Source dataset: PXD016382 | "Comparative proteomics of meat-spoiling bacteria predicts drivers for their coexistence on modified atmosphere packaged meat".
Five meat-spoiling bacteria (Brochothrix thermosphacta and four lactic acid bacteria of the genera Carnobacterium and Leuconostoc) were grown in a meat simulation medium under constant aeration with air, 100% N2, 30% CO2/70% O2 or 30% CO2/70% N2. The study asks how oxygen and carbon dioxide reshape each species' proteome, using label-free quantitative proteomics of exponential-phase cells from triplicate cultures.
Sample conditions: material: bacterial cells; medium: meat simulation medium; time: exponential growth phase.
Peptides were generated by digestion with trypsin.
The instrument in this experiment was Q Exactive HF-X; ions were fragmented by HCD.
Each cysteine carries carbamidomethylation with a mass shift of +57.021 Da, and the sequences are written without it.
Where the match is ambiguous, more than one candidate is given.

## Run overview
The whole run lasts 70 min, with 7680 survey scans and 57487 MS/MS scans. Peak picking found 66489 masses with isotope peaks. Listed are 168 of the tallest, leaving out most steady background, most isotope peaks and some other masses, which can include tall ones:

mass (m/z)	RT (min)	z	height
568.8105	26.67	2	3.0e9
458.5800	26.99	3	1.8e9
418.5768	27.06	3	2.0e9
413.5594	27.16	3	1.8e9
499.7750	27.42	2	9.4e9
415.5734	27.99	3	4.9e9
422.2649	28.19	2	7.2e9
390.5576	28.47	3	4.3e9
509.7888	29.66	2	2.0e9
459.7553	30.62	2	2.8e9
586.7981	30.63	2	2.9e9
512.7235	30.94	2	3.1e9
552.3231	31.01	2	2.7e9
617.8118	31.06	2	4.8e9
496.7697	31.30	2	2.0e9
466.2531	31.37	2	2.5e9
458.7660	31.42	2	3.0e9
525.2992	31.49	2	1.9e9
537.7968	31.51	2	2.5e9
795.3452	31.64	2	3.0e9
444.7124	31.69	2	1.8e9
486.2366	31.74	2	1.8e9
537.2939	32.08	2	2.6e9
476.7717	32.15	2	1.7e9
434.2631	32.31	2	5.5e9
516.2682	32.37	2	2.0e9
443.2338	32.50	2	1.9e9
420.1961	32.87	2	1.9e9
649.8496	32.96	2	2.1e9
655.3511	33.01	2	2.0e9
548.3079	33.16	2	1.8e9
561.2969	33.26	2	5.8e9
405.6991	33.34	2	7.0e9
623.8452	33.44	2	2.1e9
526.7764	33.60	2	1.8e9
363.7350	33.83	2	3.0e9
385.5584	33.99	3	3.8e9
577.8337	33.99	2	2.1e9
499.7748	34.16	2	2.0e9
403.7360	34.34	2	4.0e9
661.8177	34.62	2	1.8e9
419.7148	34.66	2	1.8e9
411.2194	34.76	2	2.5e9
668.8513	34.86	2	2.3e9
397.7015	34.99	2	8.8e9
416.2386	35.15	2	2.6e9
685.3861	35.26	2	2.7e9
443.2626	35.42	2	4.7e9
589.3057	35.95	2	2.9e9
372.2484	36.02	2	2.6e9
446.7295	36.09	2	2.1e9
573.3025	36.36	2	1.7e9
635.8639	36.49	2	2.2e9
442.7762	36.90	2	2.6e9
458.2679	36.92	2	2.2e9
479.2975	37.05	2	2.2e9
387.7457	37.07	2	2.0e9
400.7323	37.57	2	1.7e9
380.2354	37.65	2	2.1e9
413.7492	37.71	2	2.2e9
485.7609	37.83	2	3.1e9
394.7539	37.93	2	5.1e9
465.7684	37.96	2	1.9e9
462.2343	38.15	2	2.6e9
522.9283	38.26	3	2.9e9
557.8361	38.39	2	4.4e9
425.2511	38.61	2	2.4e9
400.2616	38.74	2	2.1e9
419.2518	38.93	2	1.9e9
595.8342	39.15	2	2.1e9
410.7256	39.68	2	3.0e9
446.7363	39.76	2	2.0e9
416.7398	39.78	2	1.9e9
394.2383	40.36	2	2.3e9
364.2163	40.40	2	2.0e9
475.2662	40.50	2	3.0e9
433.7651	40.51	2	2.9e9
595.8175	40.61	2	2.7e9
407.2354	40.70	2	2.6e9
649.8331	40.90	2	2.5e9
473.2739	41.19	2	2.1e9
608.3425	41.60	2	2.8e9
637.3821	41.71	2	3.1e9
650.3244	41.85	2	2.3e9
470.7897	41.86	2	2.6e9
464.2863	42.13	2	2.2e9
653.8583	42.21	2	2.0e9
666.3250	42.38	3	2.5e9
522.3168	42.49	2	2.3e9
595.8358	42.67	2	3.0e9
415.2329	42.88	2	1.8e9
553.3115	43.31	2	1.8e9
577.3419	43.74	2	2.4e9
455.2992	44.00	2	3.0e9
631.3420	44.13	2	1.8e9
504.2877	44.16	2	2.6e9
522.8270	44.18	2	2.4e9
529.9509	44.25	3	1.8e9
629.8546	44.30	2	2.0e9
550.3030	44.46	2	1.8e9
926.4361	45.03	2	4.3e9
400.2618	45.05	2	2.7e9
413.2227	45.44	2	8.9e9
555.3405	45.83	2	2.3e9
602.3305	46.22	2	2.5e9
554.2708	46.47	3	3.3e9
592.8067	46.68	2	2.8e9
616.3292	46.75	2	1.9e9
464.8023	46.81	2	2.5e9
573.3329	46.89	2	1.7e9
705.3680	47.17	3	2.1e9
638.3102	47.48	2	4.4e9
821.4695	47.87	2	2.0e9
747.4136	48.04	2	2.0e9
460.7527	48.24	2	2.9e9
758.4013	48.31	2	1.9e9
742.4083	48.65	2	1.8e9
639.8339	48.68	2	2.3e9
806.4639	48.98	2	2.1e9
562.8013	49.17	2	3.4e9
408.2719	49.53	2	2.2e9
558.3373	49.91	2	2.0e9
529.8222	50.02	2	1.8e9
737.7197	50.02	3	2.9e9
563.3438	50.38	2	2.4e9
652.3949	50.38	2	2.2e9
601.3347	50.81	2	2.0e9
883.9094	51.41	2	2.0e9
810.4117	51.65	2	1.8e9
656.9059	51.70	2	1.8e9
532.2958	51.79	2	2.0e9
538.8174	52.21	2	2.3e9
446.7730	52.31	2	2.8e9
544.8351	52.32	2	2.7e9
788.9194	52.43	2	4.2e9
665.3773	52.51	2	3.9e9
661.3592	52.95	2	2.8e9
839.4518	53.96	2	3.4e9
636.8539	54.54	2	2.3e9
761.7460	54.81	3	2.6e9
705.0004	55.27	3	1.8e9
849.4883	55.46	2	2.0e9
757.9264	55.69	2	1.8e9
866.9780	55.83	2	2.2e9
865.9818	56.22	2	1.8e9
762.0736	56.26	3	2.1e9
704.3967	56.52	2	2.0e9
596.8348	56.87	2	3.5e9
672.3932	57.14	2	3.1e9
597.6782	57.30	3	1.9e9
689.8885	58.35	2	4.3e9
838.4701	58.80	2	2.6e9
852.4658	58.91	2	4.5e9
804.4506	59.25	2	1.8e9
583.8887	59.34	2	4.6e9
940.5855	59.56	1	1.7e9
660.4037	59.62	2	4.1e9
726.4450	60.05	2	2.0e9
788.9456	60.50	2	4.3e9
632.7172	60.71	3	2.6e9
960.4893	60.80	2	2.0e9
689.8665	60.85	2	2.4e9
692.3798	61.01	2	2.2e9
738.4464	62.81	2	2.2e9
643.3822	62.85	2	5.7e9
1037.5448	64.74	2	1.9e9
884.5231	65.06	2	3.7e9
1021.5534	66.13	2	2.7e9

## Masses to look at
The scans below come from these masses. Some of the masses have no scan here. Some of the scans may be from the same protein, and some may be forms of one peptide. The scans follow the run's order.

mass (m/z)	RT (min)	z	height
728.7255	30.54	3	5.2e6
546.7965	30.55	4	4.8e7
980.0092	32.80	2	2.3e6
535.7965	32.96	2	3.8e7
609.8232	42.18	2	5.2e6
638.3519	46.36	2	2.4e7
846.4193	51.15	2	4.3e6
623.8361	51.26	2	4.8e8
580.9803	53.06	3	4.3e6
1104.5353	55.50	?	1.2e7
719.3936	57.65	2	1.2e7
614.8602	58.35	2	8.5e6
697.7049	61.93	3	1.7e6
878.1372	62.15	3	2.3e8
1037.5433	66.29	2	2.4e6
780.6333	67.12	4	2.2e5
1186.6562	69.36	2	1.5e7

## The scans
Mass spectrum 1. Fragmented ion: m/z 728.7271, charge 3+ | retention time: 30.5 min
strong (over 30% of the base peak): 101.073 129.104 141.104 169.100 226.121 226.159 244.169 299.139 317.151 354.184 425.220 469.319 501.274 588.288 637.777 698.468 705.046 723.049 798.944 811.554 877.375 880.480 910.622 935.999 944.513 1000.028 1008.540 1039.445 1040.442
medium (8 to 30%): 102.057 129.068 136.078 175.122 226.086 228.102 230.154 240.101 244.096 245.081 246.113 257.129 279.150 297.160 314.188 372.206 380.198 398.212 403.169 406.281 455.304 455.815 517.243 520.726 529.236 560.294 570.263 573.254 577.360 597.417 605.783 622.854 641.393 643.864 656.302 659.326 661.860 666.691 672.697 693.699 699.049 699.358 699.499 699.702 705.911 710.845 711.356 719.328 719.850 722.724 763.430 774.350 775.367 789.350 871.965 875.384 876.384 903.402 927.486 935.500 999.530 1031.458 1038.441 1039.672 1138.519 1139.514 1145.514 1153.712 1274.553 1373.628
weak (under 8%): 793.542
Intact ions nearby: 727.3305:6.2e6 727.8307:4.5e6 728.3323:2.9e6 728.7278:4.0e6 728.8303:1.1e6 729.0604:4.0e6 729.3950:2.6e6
Peak labels: y2 +PK (244.169); y4 +PK (469.319); y5 +K (597.417); y6 +T (698.468); y7 +I (811.554); y7²⁺ (406.281); y8 +V (910.622); y8²⁺ (455.815); y9 +E (1039.672); y10 +N (1153.712); y10²⁺ (577.360); y11²⁺ +Q (641.393); y12²⁺ +E (705.911); y13²⁺ +D (763.430); y14²⁺ +A (798.944); y15²⁺ +Y (880.480); y16²⁺ +Q (944.513); y17²⁺ +Q (1008.540); y17³⁺ (672.697); y18³⁺ +P (705.046); b2 +AP (169.100); b3 +Q (297.160); b4 +Q (425.220); b5 +Y (588.288); b6 +A (659.326); b7 +D (774.350); b8 +E (903.402); b9 +Q (1031.458); b10 +N (1145.514); b11 +E (1274.553); b12 +V (1373.628); y1-H2O (129.104); y2-H2O (226.159); y7-H2O (793.542); y15-NH3²⁺ (871.965); y16-H2O²⁺ (935.500); y16-NH3²⁺ (935.999); y17-H2O²⁺ (999.530); y17-NH3²⁺ (1000.028); b3-H2O (279.150); a2 (141.104); a5 (560.294); parent-H2O³⁺ (722.724); parent-NH3³⁺ (723.049); internal-NE-H2O (226.086); internal-PQ (226.121); internal-TK (230.154); internal-NE (244.096); internal-DE (245.081); internal-QQ (257.129); internal-PQQ (354.184); internal-TKPK (455.304); imm Q (101.073); imm E (102.057); imm Y (136.078)
Best candidate: APQQYADEQNEVITKPKPK (secure, 98%)
Looks chimeric with: GSTAVYSCVCGHR/2 at m/z 727.33, with y1 (175.122); b3 (246.113); b4 (317.151); y4 (529.236); y8 (1038.441)

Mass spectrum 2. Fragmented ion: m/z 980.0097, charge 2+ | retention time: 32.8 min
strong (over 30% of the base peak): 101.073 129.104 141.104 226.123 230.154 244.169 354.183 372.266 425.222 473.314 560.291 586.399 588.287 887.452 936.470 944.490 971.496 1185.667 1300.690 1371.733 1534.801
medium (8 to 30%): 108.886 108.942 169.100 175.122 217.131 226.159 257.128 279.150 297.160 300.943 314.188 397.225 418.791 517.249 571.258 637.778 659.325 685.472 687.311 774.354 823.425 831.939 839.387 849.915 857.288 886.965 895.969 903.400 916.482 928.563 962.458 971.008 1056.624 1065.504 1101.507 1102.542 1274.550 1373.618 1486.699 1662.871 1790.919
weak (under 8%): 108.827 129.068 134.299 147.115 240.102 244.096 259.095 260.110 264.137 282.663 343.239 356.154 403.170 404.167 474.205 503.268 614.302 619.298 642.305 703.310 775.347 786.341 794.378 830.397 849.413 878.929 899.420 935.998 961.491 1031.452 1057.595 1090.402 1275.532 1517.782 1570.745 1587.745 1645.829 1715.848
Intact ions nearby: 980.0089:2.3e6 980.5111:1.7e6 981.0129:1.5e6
Compared with scan 1, this peptide measures about 225.15 Da lighter. The peaks in common include that scan's b5, b6, b7, b8, b9, b11, b12 and y2. Moved by the same mass: scan 1's y5 to 372.266 (y3 here), y6 to 473.314 (y4 here), y7 to 586.399 (y5 here), y8 to 685.472 (y6 here), y10 to 928.563 (y8 here).
Peak labels: y1 +K (147.115); y2 +P (244.169); y3 +K (372.266); y4 +T (473.314); y5 +I (586.399); y6 +V (685.472); y8 +NE (928.563); y9 +Q (1056.624); y10 +E (1185.667); y11 +D (1300.690); y12 +A (1371.733); y13 +Y (1534.801); y14 +Q (1662.871); y14²⁺ (831.939); y15 +Q (1790.919); y15²⁺ (895.969); y16²⁺ +P (944.490); b2 +AP (169.100); b3 +Q (297.160); b4 +Q (425.222); b5 +Y (588.287); b6 +A (659.325); b7 +D (774.354); b8 +E (903.400); b9 +Q (1031.452); b11 +NE (1274.550); b12 +V (1373.618); b13 +I (1486.699); b14 +T (1587.745); b15 +K (1715.848); y1-H2O (129.104); y2-H2O (226.159); y13-NH3 (1517.782); y14-NH3 (1645.829); y14-NH3²⁺ (823.425); y15-H2O²⁺ (886.965); y15-NH3²⁺ (887.452); b3-H2O (279.150); b5-NH3 (571.258); b15-NH3²⁺ (849.915); a2 (141.104); a4 (397.225); a5 (560.291); parent-H2O²⁺ (971.008); parent-NH3²⁺ (971.496); internal-PQ (226.123); internal-TK (230.154); internal-NE (244.096); internal-QQ (257.128); internal-ITK (343.239); internal-PQQ (354.183); internal-PQQY (517.249); internal-PQQYAD (703.310); imm Q (101.073)
Best candidate: APQQYADEQNEVITKPK (secure, 99%)

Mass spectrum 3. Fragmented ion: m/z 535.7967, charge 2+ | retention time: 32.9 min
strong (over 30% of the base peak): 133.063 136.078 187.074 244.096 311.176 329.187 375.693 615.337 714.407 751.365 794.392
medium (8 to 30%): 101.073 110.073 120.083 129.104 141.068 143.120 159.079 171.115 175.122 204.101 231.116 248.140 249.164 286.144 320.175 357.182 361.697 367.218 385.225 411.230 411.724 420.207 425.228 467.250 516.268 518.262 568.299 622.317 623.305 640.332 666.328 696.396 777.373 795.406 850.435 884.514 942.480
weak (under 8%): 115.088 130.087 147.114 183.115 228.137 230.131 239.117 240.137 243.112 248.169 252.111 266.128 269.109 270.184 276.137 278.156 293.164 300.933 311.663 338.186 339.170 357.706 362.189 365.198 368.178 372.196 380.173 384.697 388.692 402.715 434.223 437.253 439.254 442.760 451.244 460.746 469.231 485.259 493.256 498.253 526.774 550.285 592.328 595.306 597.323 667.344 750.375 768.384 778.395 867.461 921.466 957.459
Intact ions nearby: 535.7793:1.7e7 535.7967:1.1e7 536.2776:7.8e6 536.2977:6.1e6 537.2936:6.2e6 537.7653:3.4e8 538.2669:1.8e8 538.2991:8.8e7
Peak labels: y1 +K (147.114); y3 +HT (385.225); y4 +M (516.268); y5 +V (615.337); y6 +V (714.407); y6²⁺ (357.706); y8 +GI (884.514); y8²⁺ (442.760); b2 +AD (187.074); b3 +G (244.096); b4 +I (357.182); y1-H2O (129.104); y1-NH3 (130.087); y3-H2O (367.218); y4-H2O (498.253); y5-H2O (597.323); y6-H2O (696.396); b4-H2O (339.170); a2 (159.079); a4 (329.187); internal-GIV (270.184); internal-DGI (286.144); internal-VMH (368.178); internal-VVMH (467.250); internal-VMHT (469.231); imm H (110.073)
Best candidate: ADGIVVMHTK (secure, 99%)

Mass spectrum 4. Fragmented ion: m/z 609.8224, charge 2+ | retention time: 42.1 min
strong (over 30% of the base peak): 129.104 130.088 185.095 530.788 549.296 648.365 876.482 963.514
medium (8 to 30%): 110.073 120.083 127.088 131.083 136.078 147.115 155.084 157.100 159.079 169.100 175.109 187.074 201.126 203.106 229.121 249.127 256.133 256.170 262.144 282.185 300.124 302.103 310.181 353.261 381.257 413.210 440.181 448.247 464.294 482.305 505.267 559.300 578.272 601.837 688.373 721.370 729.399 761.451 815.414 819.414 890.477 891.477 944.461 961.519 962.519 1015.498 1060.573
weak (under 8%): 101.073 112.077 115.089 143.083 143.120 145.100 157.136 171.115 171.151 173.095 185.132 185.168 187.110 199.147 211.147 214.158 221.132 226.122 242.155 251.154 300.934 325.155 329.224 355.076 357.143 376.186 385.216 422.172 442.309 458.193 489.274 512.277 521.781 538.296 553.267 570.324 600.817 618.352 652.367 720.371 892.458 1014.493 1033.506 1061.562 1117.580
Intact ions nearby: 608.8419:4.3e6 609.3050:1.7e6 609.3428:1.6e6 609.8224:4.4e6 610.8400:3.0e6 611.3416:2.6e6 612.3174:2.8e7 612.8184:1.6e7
Peak labels: y1 +K (147.115); y2 +D (262.144); y4 +SV (448.247); y5 +T (549.296); y6 +V (648.365); y7 +L (761.451); y8 +D (876.482); y9 +S (963.514); y10 +P (1060.573); y10²⁺ (530.788); y11 +G (1117.580); y11²⁺ (559.300); b2 +TG (159.079); b3 +P (256.133); b5 +SD (458.193); y1-H2O (129.104); y1-NH3 (130.088); y10-H2O²⁺ (521.781); b4-H2O (325.155); b5-H2O (440.181); b6-H2O (553.267); a2 (131.083); parent-H2O²⁺ (600.817); internal-PSD (300.124); internal-GPSD (357.143); internal-PSDL (413.210); internal-PSDLV (512.277)
Best candidate: TGPSDLVTSVDK (secure, 99%)
Looks chimeric with: DADVMAQLNDK/2 at m/z 610.30, with b2 (187.074); b3 (302.103); y3 (376.186); y4 (489.274); y6 (688.373); y7 (819.414)

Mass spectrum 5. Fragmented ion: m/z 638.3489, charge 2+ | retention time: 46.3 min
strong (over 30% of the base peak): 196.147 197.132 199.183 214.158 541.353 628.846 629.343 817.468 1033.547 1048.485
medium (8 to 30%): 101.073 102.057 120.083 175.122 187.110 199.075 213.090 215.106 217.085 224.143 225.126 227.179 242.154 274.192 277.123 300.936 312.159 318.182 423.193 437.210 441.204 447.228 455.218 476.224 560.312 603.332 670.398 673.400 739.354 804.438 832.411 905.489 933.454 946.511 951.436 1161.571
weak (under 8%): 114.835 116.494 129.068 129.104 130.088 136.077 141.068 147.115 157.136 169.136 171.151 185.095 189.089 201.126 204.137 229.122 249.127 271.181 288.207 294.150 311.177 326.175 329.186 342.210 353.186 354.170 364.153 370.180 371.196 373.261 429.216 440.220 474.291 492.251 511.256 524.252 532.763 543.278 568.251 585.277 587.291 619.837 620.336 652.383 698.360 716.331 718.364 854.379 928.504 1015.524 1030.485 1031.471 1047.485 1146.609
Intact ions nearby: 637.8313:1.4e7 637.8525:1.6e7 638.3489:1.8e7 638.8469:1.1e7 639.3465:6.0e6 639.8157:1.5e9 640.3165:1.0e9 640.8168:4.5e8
Peak labels: y1 +K (147.115); y2 +G (204.137); y3 +N (318.182); y4 +E (447.228); y5 +L (560.312); y6 +I (673.400); y7 +M (804.438); y8 +T (905.489); b2 +QL (242.154); b3 +E (371.196); y1-H2O (129.104); y1-NH3 (130.088); y2-NH3 (187.110); y4-H2O (429.216); b2-H2O (224.143); b2-NH3 (225.126); b3-H2O (353.186); b3-NH3 (354.170); b4-NH3 (455.218); b5-H2O (585.277); b6-H2O (698.360); a1 (101.073); a2 (214.158); parent-H2O²⁺ (629.343); imm E (102.057)
Best candidate: QLETMILENGK (probable, 90%); alternatively QLSEFEPAVVR at M+1 (outside chance, 5%)
The fragments do not clearly separate these candidates.
Looks chimeric with: IIDTNDEWIR/2 at m/z 637.83, with y1 (175.122); b2 (227.179); y2 (288.207); b3 (342.210); y3 (474.291); y4 (603.332); y5 (718.364); y6 (832.411); y7 (933.454); y8 (1048.485); y9 (1161.571)

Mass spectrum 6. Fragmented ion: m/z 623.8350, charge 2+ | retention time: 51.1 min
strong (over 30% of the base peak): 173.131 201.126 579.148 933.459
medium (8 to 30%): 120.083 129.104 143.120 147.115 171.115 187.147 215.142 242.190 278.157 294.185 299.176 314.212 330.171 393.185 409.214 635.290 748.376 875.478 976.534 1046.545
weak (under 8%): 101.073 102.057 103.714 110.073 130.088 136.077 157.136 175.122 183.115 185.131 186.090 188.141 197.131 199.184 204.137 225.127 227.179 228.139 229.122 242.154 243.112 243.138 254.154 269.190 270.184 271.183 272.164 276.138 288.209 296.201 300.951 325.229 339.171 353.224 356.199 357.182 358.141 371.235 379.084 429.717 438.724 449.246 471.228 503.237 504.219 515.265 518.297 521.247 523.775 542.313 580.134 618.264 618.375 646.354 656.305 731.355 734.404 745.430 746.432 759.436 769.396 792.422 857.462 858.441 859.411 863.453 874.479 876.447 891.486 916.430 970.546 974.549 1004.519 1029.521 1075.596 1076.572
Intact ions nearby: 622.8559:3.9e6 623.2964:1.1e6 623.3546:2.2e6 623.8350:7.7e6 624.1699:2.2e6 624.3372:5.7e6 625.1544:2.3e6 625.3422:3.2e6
Peak labels: y1 +K (147.115); y2 +M (278.157); y3 +D (393.185); y4 +Q (521.247); y5 +N (635.290); y6 +L (748.376); y7²⁺ +Q (438.724); y8 +G (933.459); y9 +L (1046.545); y9²⁺ (523.775); b2 +SL (201.126); b3 +L (314.212); b4 +G (371.235); y1-H2O (129.104); y1-NH3 (130.088); y4-H2O (503.237); y4-NH3 (504.219); y5-NH3 (618.264); y6-NH3 (731.355); y7-NH3 (859.411); y7-H2O²⁺ (429.717); y8-NH3 (916.430); y9-NH3 (1029.521); y9-NH3²⁺ (515.265); b2-H2O (183.115); b3-H2O (296.201); b4-H2O (353.224); a2 (173.131); internal-GQ (186.090); internal-LL-CO (199.184); internal-LL (227.179); internal-LN (228.139); internal-QL (242.154); internal-NQ (243.112); internal-LGQ (299.176); internal-QLN (356.199); internal-NQD (358.141); internal-LNQD (471.228); imm Q (101.073)
Best candidate: SLLGQLNQDMK (secure, 99%)
Looks chimeric with: GLTVEQVTELR/2 at m/z 622.86, with b2 (171.115); y1 (175.122); b3 (272.164); y2 (288.209); y4 (518.297); y6 (745.430); y7 (874.479)

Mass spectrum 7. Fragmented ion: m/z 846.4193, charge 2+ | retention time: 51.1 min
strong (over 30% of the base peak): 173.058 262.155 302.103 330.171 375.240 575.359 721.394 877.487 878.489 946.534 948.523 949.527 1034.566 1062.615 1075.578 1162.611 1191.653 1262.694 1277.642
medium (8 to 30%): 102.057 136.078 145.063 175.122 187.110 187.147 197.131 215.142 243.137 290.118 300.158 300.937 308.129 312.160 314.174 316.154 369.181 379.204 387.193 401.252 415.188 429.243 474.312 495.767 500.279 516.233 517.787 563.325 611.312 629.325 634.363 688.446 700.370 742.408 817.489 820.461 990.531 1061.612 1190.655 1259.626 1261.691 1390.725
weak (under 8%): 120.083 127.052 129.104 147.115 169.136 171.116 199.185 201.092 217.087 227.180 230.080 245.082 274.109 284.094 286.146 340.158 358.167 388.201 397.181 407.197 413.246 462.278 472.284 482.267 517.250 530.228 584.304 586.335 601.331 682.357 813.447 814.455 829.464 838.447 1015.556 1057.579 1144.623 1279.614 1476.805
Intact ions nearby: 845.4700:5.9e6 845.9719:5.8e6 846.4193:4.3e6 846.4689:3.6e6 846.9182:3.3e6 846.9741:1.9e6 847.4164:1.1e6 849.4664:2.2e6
Peak labels: y1 +R (175.122); y2 +S (262.155); y3 +L (375.240); y4 +V (474.312); y5 +T (575.359); y6 +L (688.446); y7 +E (817.489); y8 +E (946.534); y9 +E (1075.578); y10 +S (1162.611); y11 +D (1277.642); y12 +L (1390.725); b2 +GD (173.058); b3 +E (302.103); b4 +L (415.188); y11-H2O (1259.626); b3-H2O (284.094); b4-H2O (397.181); a2 (145.063); a3 (274.109); a4 (387.193); internal-LDS (316.154); internal-DEL-H2O (340.158); internal-DEL (358.167); imm E (102.057)
Best candidate: GDELDSEEELTVLSR (secure, 99%)
Looks chimeric with: LTDVAELAGVSATTVSR/2 at m/z 845.47, with b2 (215.142); b3 (330.171); b4 (429.243); b5 (500.279); y5 (563.325); b6 (629.325); y6 (634.363); y7 (721.394); b7 (742.408); b8 (813.447); y8 (820.461); y9 (877.487); y10 (948.523); y11 (1061.612); y12 (1190.655); y13 (1261.691)

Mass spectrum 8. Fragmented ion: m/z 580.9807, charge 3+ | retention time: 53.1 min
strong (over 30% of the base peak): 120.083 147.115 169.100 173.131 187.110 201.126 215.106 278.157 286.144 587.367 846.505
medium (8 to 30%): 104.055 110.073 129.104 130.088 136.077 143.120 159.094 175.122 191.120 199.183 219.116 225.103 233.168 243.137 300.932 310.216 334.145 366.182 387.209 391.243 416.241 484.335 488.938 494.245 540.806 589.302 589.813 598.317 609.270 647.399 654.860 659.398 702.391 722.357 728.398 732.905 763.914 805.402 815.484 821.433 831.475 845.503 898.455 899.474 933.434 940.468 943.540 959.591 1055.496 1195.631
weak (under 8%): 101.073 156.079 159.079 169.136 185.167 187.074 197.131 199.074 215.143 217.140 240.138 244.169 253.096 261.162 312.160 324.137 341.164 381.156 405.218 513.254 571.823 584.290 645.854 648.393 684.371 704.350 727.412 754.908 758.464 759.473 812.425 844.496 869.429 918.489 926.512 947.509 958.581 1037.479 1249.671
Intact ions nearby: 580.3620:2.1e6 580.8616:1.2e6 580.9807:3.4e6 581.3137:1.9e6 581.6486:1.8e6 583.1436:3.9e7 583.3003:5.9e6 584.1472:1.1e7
Peak labels: y1 +K (147.115); y2 +M (278.157); y3 +L (391.243); y5 +PV (587.367); y6 +D (702.391); y7 +I (815.484); y8 +Q (943.540); y9²⁺ +H (540.806); y10 +N[Deamidated] (1195.631); y10²⁺ (598.317); y11²⁺ +L (654.860); y12²⁺ +F (728.398); y13²⁺ +A (763.914); y14²⁺ +D (821.433); b2 +VD (215.106); b3 +A (286.144); y1-H2O (129.104); y1-NH3 (130.088); y8-NH3 (926.512); y11-H2O²⁺ (645.854); y13-H2O²⁺ (754.908); y14-H2O²⁺ (812.425); a2 (187.110); internal-DA-CO (159.079); internal-PV-CO (169.136); internal-DA (187.074); internal-AF-CO (191.120); internal-PV (197.131); internal-AF (219.116); internal-N[Deamidated]H-CO (225.103); internal-FL-CO (233.168); internal-N[Deamidated]H (253.096); internal-FL (261.162); internal-PVL (310.216); internal-DPV (312.160); internal-DAF (334.145); internal-LN[Deamidated]H (366.182); internal-N[Deamidated]HQ (381.156); internal-LN[Deamidated]HQ (494.245); internal-FLN[Deamidated]H (513.254); imm Q (101.073); imm M (104.055); imm H (110.073); imm F (120.083)
Best candidate: VDAFLN[Deamidated]HQIDPVLMK (secure, 99%)

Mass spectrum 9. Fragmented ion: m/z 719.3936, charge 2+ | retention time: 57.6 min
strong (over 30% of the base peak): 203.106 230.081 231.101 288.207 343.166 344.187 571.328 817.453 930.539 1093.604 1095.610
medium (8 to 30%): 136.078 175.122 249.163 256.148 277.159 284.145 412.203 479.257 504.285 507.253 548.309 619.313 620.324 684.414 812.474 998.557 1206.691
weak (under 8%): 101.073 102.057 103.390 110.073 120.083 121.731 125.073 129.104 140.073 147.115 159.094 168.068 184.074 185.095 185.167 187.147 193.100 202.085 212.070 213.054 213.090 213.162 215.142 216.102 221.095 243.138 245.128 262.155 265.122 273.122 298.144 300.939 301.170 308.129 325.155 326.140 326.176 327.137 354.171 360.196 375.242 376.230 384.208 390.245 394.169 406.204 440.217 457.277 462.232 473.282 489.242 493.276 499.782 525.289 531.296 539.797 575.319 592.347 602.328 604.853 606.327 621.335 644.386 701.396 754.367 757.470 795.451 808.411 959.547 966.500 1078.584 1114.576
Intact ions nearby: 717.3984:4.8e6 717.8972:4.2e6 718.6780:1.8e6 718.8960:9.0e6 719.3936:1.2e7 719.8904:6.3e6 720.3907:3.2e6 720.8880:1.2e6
Peak labels: y1 +R (175.122); y2 +L (288.207); y5 +PAD (571.328); y6 +L (684.414); y7 +Q (812.474); y8 +W (998.557); y8²⁺ (499.782); y9 +P (1095.610); y9²⁺ (548.309); y10²⁺ +L (604.853); b2 +ND (230.081); b3 +L (343.166); b4 +P (440.217); b6 +WQ (754.367); y7-NH3 (795.451); y9-NH3 (1078.584); y9-NH3²⁺ (539.797); b2-H2O (212.070); b2-NH3 (213.054); b3-H2O (325.155); b3-NH3 (326.140); a2 (202.085); internal-DLP (326.176); internal-PWQ (412.203); internal-LPWQ (525.289); imm Q (101.073); imm W (159.094)
Best candidate: NDLPWQLPADLR (probable, 90%)

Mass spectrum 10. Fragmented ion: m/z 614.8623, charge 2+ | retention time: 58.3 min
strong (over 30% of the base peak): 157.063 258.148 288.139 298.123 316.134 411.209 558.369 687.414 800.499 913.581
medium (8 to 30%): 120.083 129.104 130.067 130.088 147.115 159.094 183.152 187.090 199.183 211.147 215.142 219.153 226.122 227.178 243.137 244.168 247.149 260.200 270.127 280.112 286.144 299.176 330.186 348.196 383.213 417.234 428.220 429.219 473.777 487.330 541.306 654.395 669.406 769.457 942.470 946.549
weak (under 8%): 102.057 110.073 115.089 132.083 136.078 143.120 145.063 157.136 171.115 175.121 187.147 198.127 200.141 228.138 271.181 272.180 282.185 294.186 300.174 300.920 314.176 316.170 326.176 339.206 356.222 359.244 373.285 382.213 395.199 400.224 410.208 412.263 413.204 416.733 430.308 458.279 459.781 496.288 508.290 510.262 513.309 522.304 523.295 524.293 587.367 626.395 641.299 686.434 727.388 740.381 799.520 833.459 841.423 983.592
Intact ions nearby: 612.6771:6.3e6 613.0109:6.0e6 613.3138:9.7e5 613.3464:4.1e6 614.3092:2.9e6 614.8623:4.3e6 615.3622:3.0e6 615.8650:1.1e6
Peak labels: y1 +K (147.115); y2 +I (260.200); y3 +I (373.285); y4 +G (430.308); y5 +G (487.330); y5²⁺ (244.168); y6 +A (558.369); y7 +E (687.414); y8 +L (800.499); y9 +L (913.581); b2 +EW (316.134); b3 +L (429.219); y1-H2O (129.104); y1-NH3 (130.088); y7-H2O (669.406); b2-H2O (298.123); b3-H2O (411.209); b4-H2O (524.293); a1 (102.057); a2 (288.139); internal-GI-CO (143.120); internal-GI (171.115); internal-LL-CO (199.183); internal-LE-CO (215.142); internal-LL (227.178); internal-GGI (228.138); internal-LE (243.137); internal-WL-CO (272.180); internal-AGGI (299.176); internal-WL (300.174); internal-LEA (314.176); internal-LLE (356.222); imm W (159.094)
Best candidate: EWLLEAGGIIK (secure, 99%)

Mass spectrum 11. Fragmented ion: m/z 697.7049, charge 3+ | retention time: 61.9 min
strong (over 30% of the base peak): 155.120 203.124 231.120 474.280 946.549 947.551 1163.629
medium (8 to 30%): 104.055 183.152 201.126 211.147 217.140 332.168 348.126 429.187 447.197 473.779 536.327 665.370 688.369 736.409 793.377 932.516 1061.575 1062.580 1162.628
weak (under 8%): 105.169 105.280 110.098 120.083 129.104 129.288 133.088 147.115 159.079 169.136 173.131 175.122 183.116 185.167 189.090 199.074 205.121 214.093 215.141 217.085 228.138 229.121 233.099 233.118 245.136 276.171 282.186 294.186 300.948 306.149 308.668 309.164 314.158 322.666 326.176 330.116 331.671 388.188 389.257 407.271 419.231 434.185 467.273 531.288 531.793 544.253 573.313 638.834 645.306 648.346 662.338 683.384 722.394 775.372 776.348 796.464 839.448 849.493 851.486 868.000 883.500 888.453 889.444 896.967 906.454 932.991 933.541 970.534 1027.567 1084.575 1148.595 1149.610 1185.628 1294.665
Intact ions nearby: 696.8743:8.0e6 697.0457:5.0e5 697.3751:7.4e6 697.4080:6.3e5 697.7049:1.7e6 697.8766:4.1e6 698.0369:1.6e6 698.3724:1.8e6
Peak labels: y1 +K (147.115); y2 +F (294.186); y3 +L (407.271); y5 +FE (683.384); y6 +I (796.464); y7 +S (883.500); y8 +S (970.534); y9 +G (1027.567); y10 +G (1084.575); y11 +T (1185.628); b6 (662.338); b6²⁺ (331.671); b7 +M (793.377); b8 +I (906.454); y1-H2O (129.104); y3-H2O (389.257); y5-H2O (665.370); b4-H2O (434.185); b6-NH3 (645.306); b6-H2O²⁺ (322.666); b7-H2O (775.372); b7-NH3 (776.348); b7-H2O²⁺ (388.188); b8-H2O (888.453); b8-NH3 (889.444); imm M (104.055); imm F (120.083)
Best candidate: QADHPIMITGGSSIFELFK (probable, 90%)

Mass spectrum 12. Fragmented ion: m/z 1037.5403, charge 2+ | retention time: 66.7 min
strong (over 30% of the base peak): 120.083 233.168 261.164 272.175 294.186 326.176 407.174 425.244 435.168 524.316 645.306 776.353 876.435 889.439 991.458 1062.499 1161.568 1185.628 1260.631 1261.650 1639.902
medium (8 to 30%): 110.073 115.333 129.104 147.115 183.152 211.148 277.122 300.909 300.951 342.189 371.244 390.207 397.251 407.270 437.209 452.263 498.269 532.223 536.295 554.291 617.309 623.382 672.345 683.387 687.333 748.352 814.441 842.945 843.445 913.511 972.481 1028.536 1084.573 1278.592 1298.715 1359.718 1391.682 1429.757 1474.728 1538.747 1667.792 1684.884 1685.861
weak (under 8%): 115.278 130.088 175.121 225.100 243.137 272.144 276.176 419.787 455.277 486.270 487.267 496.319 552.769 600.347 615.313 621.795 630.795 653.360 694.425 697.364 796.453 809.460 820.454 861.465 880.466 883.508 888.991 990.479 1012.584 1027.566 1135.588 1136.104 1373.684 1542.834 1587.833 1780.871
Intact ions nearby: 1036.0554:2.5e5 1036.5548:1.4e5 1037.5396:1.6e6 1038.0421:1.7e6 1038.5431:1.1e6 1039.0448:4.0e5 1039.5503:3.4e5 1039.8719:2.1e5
Relative to scan 11, the neutral mass is about 17.03 Da lighter. The peaks in common include that scan's y1, y2, y3, y5, y7, y9, y10 and y11. Moved by the same mass: scan 11's b6 to 645.306, b7 to 776.353, b8 to 889.439.
Peak labels: y1 +K (147.115); y2 +F (294.186); y3 +L (407.270); y5 +FE (683.387); y7 +SI (883.508); y9 +GS (1027.566); y10 +G (1084.573); y11 +T (1185.628); y12 +I (1298.715); y13 +M (1429.757); y14 +I (1542.834); y15 +P (1639.902); y15²⁺ (820.454); y16²⁺ +H (888.991); b4 (435.168); b5 +P (532.223); b6 +I (645.306); b7 +M (776.353); b8 +I (889.439); b9 +T (990.479); b11²⁺ +GG (552.769); b13 +SS (1278.592); b14 +I (1391.682); b15 +F (1538.747); b16 +E (1667.792); b17 +L (1780.871); y1-H2O (129.104); y1-NH3 (130.088); y2-H2O (276.176); y16-NH3²⁺ (880.466); b9-H2O (972.481); b13-H2O²⁺ (630.795); b14-H2O (1373.684); b14-H2O²⁺ (687.333); a4 (407.174); a6 (617.309); a7 (748.352); parent-H2O²⁺ (1028.536); internal-PIM (342.189); internal-PIMI (455.277); imm H (110.073); imm F (120.083)
Best candidate: [Gln->pyro-Glu]-QADHPIMITGGSSIFELFK (secure, 99%)
Looks chimeric with: FLEPIDVVVADGFGEDVPR/2 at m/z 1037.55, with y1 (175.121); b2 (261.164); y2 (272.175); y3 (371.244); b3 (390.207); y4 (486.270); b5 (600.347); y5 (615.313); y6 (672.345); b7 (814.441); y8 (876.435); b8 (913.511); y9 (991.458); b9 (1012.584); y10 (1062.499); y11 (1161.568); y12 (1260.631); y14 (1474.728); y16 (1684.884)

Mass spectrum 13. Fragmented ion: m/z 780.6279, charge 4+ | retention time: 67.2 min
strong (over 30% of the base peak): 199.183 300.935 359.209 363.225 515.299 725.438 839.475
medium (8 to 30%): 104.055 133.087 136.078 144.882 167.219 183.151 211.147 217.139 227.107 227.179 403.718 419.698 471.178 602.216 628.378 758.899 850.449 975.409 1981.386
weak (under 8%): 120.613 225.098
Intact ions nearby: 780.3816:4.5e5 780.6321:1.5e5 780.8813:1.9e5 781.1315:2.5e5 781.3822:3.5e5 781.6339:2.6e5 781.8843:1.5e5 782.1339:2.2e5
Peak labels: no assignments
Best candidate: no reliable match

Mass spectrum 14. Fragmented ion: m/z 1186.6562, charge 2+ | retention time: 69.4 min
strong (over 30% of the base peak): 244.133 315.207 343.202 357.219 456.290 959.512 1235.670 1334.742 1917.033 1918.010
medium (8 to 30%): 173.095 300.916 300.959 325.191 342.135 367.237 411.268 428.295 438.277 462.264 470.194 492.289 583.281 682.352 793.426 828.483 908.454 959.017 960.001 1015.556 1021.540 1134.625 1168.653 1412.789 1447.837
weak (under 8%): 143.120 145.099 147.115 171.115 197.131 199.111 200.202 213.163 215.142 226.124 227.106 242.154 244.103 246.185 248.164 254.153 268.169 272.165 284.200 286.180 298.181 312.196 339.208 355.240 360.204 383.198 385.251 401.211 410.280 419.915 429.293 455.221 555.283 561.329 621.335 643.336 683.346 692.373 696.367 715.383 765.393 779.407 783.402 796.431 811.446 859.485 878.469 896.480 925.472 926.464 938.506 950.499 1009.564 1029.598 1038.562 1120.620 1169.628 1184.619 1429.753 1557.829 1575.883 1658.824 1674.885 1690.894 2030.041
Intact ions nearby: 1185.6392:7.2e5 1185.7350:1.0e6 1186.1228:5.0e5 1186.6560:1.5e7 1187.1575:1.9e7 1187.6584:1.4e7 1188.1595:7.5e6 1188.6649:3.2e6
Peak labels: y1 +K (147.115); y2 +V (246.185); y4 +TD (462.264); y5 +V (561.329); y6 +M (692.373); y7 +T (793.426); y8 +D (908.454); y9 +I (1021.540); y10 +L (1134.625); y11 +T (1235.670); y12 +V (1334.742); y13 +I (1447.837); y14 +Q (1575.883); y17 +PED (1917.033); y17²⁺ (959.017); y18²⁺ +L (1015.556); b2 +TA (173.095); b3 +A (244.133); b4 +V (343.202); b5 +L (456.290); b9 (925.472); b10 +I (1038.562); y17-NH3²⁺ (950.499); b3-H2O (226.124); b4-H2O (325.191); b5-H2O (438.277); b8-H2O (779.407); b11-NH3 (1120.620); a2 (145.099); a4 (315.207); a5 (428.295); internal-AV-CO (143.120); internal-AV (171.115); internal-TL-H2O (197.131); internal-PE-CO (199.111); internal-VL (213.163); internal-TL (215.142); internal-PE (227.106); internal-QI (242.154); internal-AVL (284.200); internal-PED (342.135); internal-AAVL (355.240); internal-LPED (455.221); internal-PEDQ (470.194); internal-PEDQI (583.281); internal-PEDQIV (682.352); y17²⁺ M+1 (959.512)
Best candidate: TAAVLPEDQIVTLIDTMVTDVK (secure, 99%)

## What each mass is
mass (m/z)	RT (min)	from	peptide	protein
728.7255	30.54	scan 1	APQQYADEQNEVITKPKPK	DUF1129 domain-containing protein (A0A1D2JYV6)
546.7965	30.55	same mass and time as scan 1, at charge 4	APQQYADEQNEVITKPKPK	DUF1129 domain-containing protein (A0A1D2JYV6)
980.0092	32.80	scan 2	APQQYADEQNEVITKPK	DUF1129 domain-containing protein (A0A1D2JYV6)
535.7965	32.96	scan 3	ADGIVVMHTK	dfrA
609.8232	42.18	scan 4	TGPSDLVTSVDK	Inositol monophosphatase (A0A1D2K4R8)
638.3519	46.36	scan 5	QLETMILENGK	xpt
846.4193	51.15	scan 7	GDELDSEEELTVLSR	yqeY
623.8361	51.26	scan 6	SLLGQLNQDMK	yqeY
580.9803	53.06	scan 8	VDAFLN[Deamidated]HQIDPVLMK	xpt
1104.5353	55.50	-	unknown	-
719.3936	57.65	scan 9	NDLPWQLPADLR	dfrA
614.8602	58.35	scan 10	EWLLEAGGIIK	Inositol monophosphatase (A0A1D2K4R8)
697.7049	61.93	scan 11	QADHPIMITGGSSIFELFK	dfrA
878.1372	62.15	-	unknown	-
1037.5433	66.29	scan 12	[Gln->pyro-Glu]-QADHPIMITGGSSIFELFK	dfrA
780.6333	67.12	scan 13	unknown	-
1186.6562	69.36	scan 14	TAAVLPEDQIVTLIDTMVTDVK	DUF1129 domain-containing protein (A0A1D2JYV6)

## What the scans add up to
- Scans 1, 2 and 14: 3 peptides of DUF1129 domain-containing protein (BTBSAS_60091, A0A1D2JYV6). These scans cover residues 29-50 and 66-84 of its 221 residues.
- Scans 3, 9, 11 and 12: 3 peptides of Dihydrofolate reductase (dfrA, A0A1D2KV79). These scans cover residues 18-29, 70-79 and 88-106 of its 161 residues.
- Scans 4 and 10: 2 peptides of Inositol monophosphatase (CNY62_02310, A0A1D2K4R8). These scans cover residues 12-22 and 36-47 of its 264 residues.
- Scans 5 and 8: 2 peptides of Xanthine phosphoribosyltransferase (xpt, A0A1D2K871). These scans cover residues 3-13 and 22-36 of its 193 residues.
- Scans 6 and 7: 2 peptides of GatB/YqeY domain-containing protein (yqeY, A0A1D2LUX2). These scans cover residues 2-12 and 41-55 of its 147 residues.